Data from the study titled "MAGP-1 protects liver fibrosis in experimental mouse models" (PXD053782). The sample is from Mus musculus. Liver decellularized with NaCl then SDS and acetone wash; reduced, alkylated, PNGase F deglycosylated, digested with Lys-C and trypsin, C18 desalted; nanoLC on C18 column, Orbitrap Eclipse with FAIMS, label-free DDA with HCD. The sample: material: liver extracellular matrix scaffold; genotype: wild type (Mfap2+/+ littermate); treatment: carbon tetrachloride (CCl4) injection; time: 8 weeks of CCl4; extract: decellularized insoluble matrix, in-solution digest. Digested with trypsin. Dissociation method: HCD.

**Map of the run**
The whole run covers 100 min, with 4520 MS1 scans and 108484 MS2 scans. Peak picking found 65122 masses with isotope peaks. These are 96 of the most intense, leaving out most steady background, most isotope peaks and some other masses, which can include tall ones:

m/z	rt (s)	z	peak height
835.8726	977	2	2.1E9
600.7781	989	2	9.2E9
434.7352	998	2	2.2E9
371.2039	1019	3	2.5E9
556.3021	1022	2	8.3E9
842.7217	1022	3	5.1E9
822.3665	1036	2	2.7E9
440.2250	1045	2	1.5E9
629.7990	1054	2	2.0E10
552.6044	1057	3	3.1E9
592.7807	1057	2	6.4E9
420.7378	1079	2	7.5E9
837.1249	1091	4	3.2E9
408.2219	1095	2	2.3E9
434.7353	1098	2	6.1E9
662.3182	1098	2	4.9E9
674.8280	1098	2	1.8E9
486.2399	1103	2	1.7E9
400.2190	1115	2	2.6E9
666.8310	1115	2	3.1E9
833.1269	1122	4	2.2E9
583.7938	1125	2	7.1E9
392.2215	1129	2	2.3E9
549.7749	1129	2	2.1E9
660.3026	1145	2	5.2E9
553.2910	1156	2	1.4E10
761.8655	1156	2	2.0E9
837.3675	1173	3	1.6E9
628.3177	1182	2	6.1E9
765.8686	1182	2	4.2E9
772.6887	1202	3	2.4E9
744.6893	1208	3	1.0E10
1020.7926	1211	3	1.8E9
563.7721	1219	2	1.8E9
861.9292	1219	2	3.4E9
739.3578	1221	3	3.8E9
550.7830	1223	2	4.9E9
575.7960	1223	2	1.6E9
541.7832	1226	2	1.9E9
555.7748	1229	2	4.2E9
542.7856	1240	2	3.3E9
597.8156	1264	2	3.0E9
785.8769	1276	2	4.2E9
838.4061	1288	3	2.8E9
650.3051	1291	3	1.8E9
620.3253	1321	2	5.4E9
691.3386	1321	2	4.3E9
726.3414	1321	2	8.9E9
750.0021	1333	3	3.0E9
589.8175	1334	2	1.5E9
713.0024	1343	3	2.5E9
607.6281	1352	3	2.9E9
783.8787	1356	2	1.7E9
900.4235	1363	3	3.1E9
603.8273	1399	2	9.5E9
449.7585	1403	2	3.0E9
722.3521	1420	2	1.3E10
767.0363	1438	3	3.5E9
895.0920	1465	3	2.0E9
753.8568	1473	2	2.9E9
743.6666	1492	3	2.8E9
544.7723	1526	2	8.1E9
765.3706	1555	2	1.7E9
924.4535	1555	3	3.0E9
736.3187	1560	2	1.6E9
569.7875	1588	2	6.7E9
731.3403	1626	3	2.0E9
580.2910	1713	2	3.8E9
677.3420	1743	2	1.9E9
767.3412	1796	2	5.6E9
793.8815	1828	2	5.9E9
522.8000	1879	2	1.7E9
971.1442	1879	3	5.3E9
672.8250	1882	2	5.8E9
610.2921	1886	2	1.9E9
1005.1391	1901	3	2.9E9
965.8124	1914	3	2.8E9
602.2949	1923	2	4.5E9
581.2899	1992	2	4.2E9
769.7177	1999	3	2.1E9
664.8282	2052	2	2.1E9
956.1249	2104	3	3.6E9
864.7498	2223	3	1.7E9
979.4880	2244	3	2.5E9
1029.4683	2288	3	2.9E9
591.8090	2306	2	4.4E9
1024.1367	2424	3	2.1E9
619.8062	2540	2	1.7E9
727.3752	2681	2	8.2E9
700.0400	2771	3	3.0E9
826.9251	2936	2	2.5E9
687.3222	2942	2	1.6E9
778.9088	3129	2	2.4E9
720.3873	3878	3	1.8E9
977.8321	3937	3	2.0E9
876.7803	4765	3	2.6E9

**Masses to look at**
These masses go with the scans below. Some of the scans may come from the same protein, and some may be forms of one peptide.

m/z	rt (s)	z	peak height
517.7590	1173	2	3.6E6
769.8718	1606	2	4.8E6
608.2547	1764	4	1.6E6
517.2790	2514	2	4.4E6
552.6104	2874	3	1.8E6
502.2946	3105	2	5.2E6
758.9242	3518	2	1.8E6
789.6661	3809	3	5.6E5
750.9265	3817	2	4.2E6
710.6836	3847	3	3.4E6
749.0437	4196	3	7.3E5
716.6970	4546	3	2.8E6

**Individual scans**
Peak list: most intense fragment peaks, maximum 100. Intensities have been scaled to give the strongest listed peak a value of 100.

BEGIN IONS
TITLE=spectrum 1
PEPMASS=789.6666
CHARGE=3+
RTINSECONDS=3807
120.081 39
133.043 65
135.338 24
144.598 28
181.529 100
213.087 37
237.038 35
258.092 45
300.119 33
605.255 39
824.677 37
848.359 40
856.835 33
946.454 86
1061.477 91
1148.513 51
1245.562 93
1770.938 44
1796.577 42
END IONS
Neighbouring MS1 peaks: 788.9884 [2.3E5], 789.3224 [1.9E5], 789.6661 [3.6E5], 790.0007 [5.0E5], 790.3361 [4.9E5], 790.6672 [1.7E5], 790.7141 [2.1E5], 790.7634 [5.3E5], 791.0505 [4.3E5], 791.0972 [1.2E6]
Candidates, best first:
1) DPC(cam)LTNFGGC(cam)PSN(deam)STFC(cam)LYR - 0.90
Protein: Stabilin-1 (Stab1, Q8R4Y4)
Fragment ions:
mz,ion
120.081,immonium F
133.043,immonium C(cam)
213.087,b2
258.092,internal-PC(cam)
300.119,internal-PSN(deam)
848.359,b7
946.454,y7
1061.477,y8
1148.513,y9
1245.562,y10

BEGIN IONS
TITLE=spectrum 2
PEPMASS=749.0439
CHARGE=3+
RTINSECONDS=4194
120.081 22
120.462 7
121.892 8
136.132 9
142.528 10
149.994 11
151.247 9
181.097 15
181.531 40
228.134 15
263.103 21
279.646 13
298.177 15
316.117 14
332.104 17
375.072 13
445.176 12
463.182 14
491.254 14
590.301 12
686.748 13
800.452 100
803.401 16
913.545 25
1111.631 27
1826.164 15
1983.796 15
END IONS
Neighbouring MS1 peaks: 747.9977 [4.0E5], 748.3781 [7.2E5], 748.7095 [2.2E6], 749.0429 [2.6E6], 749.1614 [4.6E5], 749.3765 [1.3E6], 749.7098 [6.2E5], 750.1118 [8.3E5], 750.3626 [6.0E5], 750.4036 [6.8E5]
Candidates, best first:
1) FDAELNIC(cam)GNPTLPLSIQDK - 0.90
Protein: DNA helicase B (Helb, Q6NVF4)
Fragment ions:
mz,ion
120.081,immonium F
228.134,internal-LN
263.103,b2
298.177,internal-PLS
332.104,internal-C(cam)GN
445.176,b4-H2O
463.182,b4
800.452,y7
803.401,b7
913.545,y8
1111.631,y10

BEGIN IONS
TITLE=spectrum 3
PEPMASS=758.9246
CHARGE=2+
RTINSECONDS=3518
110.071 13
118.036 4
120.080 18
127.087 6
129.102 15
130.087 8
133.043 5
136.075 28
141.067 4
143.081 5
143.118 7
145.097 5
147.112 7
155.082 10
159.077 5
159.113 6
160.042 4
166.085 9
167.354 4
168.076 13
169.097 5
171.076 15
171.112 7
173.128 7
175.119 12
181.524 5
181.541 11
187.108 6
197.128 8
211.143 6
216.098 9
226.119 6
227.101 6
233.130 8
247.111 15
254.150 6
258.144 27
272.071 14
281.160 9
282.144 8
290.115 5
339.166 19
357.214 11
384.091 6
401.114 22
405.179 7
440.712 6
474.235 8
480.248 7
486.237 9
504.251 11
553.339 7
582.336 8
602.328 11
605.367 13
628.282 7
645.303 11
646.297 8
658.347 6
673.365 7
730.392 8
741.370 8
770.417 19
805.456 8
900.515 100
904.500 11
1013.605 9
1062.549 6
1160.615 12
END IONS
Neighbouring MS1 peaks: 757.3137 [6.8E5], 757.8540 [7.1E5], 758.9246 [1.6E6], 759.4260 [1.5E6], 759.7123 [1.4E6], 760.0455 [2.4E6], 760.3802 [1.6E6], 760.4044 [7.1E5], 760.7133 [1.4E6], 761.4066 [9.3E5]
Candidates, best first:
1) TGVVM(ox)IPGVSQLTAK - 0.90
Protein: Acyl-coenzyme A synthetase ACSM5, mitochondrial (Acsm5, Q8BGA8)
Fragment ions:
mz,ion
129.102,y1-H2O
130.087,y1-NH3
141.067,b2-H2O
147.112,y1
159.077,b2
254.150,internal-PGV
258.144,b3
357.214,b4
486.237,b5-H2O
504.251,b5
900.515,y9
1013.605,y10
1160.615,y11

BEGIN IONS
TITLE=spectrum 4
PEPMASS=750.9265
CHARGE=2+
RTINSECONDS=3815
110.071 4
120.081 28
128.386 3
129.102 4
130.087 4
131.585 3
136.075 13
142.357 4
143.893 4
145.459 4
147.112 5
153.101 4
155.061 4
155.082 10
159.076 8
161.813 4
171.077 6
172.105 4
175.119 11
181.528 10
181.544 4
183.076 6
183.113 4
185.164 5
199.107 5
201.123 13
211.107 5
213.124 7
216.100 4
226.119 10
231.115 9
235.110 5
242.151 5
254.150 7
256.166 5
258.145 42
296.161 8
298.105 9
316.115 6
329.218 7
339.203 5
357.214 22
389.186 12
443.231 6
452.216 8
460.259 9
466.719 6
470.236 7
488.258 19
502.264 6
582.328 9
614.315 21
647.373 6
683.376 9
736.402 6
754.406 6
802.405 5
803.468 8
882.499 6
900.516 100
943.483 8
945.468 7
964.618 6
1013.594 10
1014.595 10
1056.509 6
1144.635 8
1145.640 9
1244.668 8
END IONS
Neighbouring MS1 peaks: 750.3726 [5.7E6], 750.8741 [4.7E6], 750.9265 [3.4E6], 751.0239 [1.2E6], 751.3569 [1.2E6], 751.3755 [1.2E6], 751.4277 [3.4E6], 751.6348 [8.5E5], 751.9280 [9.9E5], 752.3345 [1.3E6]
Against scan 3, the neutral mass is about 16.00 Da lighter. Recurring here: scan 3's b2, b3, b4, y1, y9 and y10. Shifted by that mass: that scan's b5 to 488.258, y11 to 1144.635.
Candidates, best first:
1) TGVVMIPGVSQLTAK - 0.99
Protein: Acyl-coenzyme A synthetase ACSM5, mitochondrial (Acsm5, Q8BGA8)
Fragment ions:
mz,ion
129.102,y1-H2O
130.087,y1-NH3
147.112,y1
155.082,internal-PG
159.076,b2
201.123,y2-NH3
216.100,internal-SQ
231.115,internal-VM
242.151,internal-QL
254.150,internal-PGV
256.166,internal-GVV
258.145,b3
329.218,a4
339.203,b4-H2O
357.214,b4
460.259,a5
470.236,b5-H2O
488.258,b5
582.328,internal-PGVSQL
647.373,y6
803.468,y8
882.499,y9-H2O
900.516,y9
1013.594,y10
1014.595,y10 M+1
1144.635,y11
1145.640,y11 M+1

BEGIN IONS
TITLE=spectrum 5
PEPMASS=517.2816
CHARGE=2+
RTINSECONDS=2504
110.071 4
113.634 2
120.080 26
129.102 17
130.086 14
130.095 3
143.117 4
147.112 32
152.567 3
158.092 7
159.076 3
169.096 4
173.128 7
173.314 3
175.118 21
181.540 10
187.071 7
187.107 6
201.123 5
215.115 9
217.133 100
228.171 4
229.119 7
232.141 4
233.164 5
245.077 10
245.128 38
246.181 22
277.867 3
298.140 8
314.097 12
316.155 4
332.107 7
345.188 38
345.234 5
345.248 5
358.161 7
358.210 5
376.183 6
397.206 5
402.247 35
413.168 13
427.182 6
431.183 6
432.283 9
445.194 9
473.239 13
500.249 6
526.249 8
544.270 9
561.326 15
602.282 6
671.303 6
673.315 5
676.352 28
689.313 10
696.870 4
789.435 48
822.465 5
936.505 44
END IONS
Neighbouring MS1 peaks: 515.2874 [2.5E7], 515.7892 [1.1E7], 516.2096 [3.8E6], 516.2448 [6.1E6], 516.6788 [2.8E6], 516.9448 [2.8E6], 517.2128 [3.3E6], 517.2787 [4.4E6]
Candidates, best first:
1) PFLDESVVK - 0.99
Protein: Flavin-containing monooxygenase 1 (Fmo1, P50285)
Fragment ions:
mz,ion
120.080,immonium F
129.102,y1-H2O
130.086,y1-NH3
147.112,y1
169.096,internal-SV-H2O
187.107,internal-SV
201.123,internal-LD-CO
217.133,a2
228.171,y2-H2O
229.119,internal-LD
245.077,internal-DE
245.128,b2
246.181,y2
314.097,internal-DES-H2O
332.107,internal-DES
345.248,y3
358.161,internal-LDE
358.210,b3
432.283,y4
445.194,internal-LDES
473.239,b4
561.326,y5
602.282,b5
671.303,b6-H2O
676.352,y6
689.313,b6
789.435,y7
936.505,y8

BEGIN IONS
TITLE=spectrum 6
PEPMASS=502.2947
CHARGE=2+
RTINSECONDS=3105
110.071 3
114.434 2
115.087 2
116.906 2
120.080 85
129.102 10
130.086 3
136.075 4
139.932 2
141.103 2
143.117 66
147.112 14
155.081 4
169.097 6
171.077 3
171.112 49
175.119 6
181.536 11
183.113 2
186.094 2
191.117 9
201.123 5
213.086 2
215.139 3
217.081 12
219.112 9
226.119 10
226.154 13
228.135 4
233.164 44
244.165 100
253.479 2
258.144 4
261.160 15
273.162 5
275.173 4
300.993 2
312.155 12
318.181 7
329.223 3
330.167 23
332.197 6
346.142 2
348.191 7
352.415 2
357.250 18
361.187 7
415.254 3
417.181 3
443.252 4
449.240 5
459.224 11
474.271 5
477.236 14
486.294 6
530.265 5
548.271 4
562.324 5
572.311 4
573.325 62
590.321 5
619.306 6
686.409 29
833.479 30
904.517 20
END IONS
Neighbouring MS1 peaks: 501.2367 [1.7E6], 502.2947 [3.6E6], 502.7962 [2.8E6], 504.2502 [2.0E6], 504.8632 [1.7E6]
Candidates, best first:
1) VAFISELPK - 0.99
Protein: Acyl-coenzyme A synthetase ACSM5, mitochondrial (Acsm5, Q8BGA8)
Fragment ions:
mz,ion
120.080,immonium F
129.102,y1-H2O
130.086,y1-NH3
143.117,a2
147.112,y1
171.112,b2
183.113,internal-IS-H2O
191.117,internal-AF-CO
201.123,internal-IS
217.081,internal-SE
219.112,internal-AF
226.154,y2-H2O
233.164,internal-FI-CO
244.165,y2
261.160,internal-FI
312.155,internal-ISE-H2O
318.181,b3
330.167,internal-ISE
332.197,internal-AFI
348.191,internal-FIS
357.250,y3
443.252,internal-ISEL
477.236,internal-FISE
486.294,y4
573.325,y5
686.409,y6
833.479,y7
904.517,y8

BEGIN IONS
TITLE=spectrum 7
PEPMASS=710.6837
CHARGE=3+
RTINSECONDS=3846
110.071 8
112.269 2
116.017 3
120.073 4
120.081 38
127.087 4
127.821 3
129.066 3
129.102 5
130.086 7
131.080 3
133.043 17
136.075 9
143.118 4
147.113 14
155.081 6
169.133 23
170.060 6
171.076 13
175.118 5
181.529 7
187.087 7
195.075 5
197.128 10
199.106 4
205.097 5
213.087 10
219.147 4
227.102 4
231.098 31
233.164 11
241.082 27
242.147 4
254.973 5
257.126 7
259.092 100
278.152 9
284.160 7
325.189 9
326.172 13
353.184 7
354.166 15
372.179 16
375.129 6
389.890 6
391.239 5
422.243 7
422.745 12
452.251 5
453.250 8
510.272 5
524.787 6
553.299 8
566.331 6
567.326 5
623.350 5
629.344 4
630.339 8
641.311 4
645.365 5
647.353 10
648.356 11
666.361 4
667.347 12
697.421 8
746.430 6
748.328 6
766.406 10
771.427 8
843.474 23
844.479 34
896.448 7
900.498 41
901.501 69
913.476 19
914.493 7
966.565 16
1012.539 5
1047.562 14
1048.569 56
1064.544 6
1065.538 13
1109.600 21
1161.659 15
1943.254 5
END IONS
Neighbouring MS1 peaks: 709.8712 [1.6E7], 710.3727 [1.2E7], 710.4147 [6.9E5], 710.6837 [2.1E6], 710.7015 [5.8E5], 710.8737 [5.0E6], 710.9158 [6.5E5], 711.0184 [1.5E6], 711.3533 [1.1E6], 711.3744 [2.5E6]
Candidates, best first:
1) TGIQTSC(cam)LC(cam)PVFVNTGFTK - 0.90
Protein: 17-beta-hydroxysteroid dehydrogenase 13 (Hsd17b13, Q8VCR2)
Fragment ions:
mz,ion
120.081,immonium F
129.102,y1-H2O
130.086,y1-NH3
131.080,a2
133.043,immonium C(cam)
147.113,y1
452.251,y4
553.299,y5
667.347,y6
748.328,b7
766.406,y7
896.448,y8-NH3
913.476,y8
1012.539,y9
1109.600,y10
Probable co-eluting peptide: EEIFGPVQQIMK, 2+, precursor 709.87. Ions: b2 259.092, y2 278.152, b3 372.179, y3 391.239, y5 647.353, y7 843.474, y8 900.498, y9 1047.562

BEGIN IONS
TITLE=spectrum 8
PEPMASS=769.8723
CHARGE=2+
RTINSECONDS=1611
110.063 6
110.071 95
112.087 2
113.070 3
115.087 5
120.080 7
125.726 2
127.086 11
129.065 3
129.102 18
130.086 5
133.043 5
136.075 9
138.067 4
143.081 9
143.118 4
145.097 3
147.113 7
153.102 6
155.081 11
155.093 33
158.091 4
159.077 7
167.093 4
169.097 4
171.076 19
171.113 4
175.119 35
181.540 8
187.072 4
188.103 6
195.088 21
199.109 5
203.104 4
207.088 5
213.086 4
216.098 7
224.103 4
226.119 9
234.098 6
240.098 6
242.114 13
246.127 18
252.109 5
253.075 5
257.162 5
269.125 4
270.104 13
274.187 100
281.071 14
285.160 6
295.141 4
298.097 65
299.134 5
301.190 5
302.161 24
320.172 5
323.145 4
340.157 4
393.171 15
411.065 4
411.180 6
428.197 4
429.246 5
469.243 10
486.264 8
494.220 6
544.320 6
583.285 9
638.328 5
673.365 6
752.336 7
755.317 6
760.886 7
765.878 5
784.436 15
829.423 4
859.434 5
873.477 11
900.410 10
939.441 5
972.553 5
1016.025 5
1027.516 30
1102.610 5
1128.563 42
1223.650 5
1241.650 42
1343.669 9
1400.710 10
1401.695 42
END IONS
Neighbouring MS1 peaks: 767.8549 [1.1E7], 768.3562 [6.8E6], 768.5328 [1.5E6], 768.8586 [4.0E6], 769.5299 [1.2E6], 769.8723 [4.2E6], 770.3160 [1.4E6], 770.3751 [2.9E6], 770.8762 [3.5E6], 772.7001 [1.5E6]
Candidates, best first:
1) HC(cam)LTGGEALNPDVR - 0.99
Protein: Acyl-coenzyme A synthetase ACSM5, mitochondrial (Acsm5, Q8BGA8)
Fragment ions:
mz,ion
110.071,immonium H
112.087,immonium R-NH3
133.043,immonium C(cam)
158.091,y1-NH3
159.077,internal-TG
175.119,y1
187.072,internal-GE
213.086,internal-PD
216.098,internal-TGG
257.162,y2-NH3
270.104,a2
274.187,y2
298.097,b2
393.171,b3-H2O
411.180,b3
469.243,y4-NH3
486.264,y4
494.220,b4-H2O
583.285,y5-NH3
755.317,b7
784.436,y7
939.441,b9
1027.516,y10
1128.563,y11
1223.650,y12-H2O
1241.650,y12
1401.695,y13

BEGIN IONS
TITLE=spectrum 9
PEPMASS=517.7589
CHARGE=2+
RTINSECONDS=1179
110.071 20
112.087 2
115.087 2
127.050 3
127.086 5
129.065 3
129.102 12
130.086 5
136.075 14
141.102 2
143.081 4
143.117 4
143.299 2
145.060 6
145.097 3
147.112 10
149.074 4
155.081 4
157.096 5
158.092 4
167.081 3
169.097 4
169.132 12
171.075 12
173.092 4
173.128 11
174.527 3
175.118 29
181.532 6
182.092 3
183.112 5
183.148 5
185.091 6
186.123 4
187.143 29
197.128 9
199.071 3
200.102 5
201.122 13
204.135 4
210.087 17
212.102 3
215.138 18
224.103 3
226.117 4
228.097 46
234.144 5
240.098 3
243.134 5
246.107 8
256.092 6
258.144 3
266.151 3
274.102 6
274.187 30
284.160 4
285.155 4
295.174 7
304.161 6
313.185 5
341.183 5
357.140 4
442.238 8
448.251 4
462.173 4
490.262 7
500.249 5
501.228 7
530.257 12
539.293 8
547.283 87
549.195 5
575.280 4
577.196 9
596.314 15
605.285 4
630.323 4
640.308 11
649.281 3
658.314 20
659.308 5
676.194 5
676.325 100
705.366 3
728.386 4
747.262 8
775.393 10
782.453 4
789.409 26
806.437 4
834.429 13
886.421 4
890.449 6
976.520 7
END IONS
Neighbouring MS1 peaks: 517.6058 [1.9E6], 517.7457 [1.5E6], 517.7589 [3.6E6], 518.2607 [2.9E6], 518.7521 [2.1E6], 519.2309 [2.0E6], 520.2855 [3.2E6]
Candidates, best first:
1) GSTLEGSEVR - 0.99
Protein: Eukaryotic translation initiation factor 2D (Eif2d, Q61211)
Fragment ions:
mz,ion
112.087,immonium R-NH3
127.050,b2-H2O
145.060,b2
158.092,y1-NH3
175.118,y1
187.143,internal-TL-CO
197.128,internal-TL-H2O
215.138,internal-TL
228.097,b3-H2O
243.134,internal-LE
246.107,b3
256.092,internal-EGS-H2O
274.102,internal-EGS
274.187,y2
341.183,b4-H2O
490.262,y4
530.257,y5-NH3
547.283,y5
658.314,y6-H2O
676.325,y6
789.409,y7
890.449,y8

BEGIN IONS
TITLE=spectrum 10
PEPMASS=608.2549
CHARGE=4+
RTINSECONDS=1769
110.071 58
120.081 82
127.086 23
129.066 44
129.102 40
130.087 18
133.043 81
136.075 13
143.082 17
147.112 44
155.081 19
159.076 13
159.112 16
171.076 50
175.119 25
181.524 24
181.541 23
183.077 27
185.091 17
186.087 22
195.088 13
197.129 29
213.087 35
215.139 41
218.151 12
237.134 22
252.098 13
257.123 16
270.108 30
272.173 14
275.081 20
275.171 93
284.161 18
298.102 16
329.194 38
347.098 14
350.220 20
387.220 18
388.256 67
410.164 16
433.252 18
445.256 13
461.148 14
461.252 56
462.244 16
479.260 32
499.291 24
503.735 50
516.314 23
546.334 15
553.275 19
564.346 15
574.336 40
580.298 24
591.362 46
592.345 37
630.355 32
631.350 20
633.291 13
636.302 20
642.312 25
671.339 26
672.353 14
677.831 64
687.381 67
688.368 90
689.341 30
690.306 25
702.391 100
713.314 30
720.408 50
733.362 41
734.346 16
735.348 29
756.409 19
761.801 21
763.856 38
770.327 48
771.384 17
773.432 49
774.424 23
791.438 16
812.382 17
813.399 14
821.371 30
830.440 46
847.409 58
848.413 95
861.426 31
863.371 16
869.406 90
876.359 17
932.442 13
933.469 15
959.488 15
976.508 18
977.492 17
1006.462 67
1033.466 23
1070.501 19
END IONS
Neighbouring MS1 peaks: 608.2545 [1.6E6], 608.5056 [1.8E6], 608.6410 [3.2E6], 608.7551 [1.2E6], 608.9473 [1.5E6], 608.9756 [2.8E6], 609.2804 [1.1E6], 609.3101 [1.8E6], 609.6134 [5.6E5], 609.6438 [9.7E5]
Candidates, best first:
1) FGPDC(cam)QSVC(cam)NC(cam)VHGVC(cam)SHGPR - 0.99
Protein: Stabilin-1 (Stab1, Q8R4Y4)
Fragment ions:
mz,ion
110.071,immonium H
120.081,immonium F
133.043,immonium C(cam)
175.119,y1
272.173,y2
329.194,y3
503.735,y9 2+
633.291,y11 2+
690.306,y12 2+
713.314,y6
761.801,y13-NH3 2+
770.327,y13 2+
812.382,y7
863.371,y15 2+
869.406,y8
1006.462,y9

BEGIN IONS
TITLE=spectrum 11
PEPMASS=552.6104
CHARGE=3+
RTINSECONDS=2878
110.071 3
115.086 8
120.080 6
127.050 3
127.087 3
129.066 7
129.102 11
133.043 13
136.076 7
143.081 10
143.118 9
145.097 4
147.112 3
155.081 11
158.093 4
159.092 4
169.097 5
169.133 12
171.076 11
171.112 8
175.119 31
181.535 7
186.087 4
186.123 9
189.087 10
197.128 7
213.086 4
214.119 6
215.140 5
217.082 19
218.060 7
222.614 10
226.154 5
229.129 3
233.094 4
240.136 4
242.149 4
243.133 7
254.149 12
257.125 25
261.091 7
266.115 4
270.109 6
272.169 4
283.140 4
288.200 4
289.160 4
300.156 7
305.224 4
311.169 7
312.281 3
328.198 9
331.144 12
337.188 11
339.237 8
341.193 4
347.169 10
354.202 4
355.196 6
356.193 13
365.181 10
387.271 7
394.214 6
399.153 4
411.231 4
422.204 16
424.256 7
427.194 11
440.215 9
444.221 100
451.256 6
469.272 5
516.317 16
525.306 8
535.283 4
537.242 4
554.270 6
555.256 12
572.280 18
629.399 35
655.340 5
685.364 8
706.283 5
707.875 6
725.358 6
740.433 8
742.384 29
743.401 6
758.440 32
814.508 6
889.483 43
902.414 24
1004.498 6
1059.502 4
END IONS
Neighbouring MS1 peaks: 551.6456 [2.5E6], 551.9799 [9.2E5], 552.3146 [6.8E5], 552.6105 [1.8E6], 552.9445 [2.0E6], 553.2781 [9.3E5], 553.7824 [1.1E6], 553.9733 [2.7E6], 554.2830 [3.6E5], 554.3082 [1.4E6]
Candidates, best first:
1) AANVLEGVC(cam)GLQPGDR - 0.99
Protein: Acyl-coenzyme A synthetase ACSM5, mitochondrial (Acsm5, Q8BGA8)
Fragment ions:
mz,ion
115.086,a2
133.043,immonium C(cam)
143.081,b2
158.093,y1-NH3
175.119,y1
222.614,y4 2+
229.129,a3
257.125,b3
270.109,internal-PGD
283.140,internal-QPG
300.156,internal-LEG
328.198,a4
331.144,internal-C(cam)GL
347.169,y3
356.193,b4
427.194,y4-NH3
444.221,y4
469.272,b5
554.270,y5-H2O
555.256,y5-NH3
572.280,y5
655.340,b7
685.364,y6
725.358,y7-NH3
742.384,y7
902.414,y8
Probable co-eluting peptide: TDMELEVLR, 2+, precursor 553.28. Ions: b2 217.082, y3 387.271, y4 516.317, y5 629.399, y6 758.440, y7 889.483

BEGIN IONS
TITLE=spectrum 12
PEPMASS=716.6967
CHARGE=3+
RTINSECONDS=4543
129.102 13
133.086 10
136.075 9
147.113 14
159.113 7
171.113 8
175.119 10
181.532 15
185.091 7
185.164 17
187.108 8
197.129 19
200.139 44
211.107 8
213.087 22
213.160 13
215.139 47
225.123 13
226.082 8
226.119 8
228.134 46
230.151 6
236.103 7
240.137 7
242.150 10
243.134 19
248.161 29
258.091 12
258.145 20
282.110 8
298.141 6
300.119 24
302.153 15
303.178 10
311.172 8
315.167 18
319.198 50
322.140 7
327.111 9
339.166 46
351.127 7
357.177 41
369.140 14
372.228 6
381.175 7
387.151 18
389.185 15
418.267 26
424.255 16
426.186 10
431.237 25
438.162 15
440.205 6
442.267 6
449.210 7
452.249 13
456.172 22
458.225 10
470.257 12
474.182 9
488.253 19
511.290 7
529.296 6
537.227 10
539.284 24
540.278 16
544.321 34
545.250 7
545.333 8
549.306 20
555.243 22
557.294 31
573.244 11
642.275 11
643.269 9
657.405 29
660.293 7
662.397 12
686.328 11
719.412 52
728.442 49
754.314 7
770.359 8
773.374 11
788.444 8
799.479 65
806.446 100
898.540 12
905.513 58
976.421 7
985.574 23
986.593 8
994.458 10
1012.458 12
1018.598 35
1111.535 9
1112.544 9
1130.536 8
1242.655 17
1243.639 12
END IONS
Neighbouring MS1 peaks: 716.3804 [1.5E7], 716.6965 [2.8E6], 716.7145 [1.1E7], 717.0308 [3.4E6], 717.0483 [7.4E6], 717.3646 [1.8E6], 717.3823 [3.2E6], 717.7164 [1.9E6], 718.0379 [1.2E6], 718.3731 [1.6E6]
Candidates, best first:
1) NLETYGLDPC(cam)SVAAILQQR - 0.99
Protein: Eukaryotic translation initiation factor 2D (Eif2d, Q61211)
Fragment ions:
mz,ion
136.075,immonium Y
175.119,y1
200.139,a2
211.107,b2-NH3
228.134,b2
242.150,internal-VAA
258.145,internal-SVA
303.178,y2
322.140,internal-TYG
339.166,b3-H2O
357.177,b3
431.237,y3
458.225,b4
544.321,y4
657.405,y5
660.293,b6-H2O
728.442,y6
799.479,y7
898.540,y8
985.574,y9
1242.655,y11
Probable co-eluting peptide: EINLSPDSSSVIVSGLMVATK, 3+, precursor 716.38. Ions: y1 147.113, b2 243.134, y2 248.161, y3 319.198, y4 418.267, y5 549.306, b5 557.294, y7 719.412, y8 806.446, y9 905.513, y10 1018.598

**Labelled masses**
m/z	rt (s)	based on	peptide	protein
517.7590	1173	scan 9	GSTLEGSEVR	Eif2d
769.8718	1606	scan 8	HC(cam)LTGGEALNPDVR	Acsm5
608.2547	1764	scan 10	FGPDC(cam)QSVC(cam)NC(cam)VHGVC(cam)SHGPR	Stab1
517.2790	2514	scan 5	PFLDESVVK	Fmo1
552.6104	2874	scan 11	AANVLEGVC(cam)GLQPGDR	Acsm5
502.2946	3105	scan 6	VAFISELPK	Acsm5
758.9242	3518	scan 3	TGVVM(ox)IPGVSQLTAK	Acsm5
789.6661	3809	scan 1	DPC(cam)LTNFGGC(cam)PSN(deam)STFC(cam)LYR	Stab1
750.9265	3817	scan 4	TGVVMIPGVSQLTAK	Acsm5
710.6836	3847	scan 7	TGIQTSC(cam)LC(cam)PVFVNTGFTK	Hsd17b13
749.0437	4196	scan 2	FDAELNIC(cam)GNPTLPLSIQDK	Helb
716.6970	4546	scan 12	NLETYGLDPC(cam)SVAAILQQR	Eif2d

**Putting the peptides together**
- Scans 1 and 10: 2 peptides of Stabilin-1 (Stab1, Q8R4Y4). These scans cover residues 157-177 and 275-294 of its 2571 residues.
- Scans 3, 4, 6, 8 and 11: 4 peptides of Acyl-coenzyme A synthetase ACSM5, mitochondrial (Acsm5, Q8BGA8). These scans cover residues 101-116, 137-151, 341-354 and 552-560 of its 578 residues.
- Scans 9 and 12: 2 peptides of Eukaryotic translation initiation factor 2D (Eif2d, Q61211). These scans cover residues 390-399 and 496-514 of its 570 residues.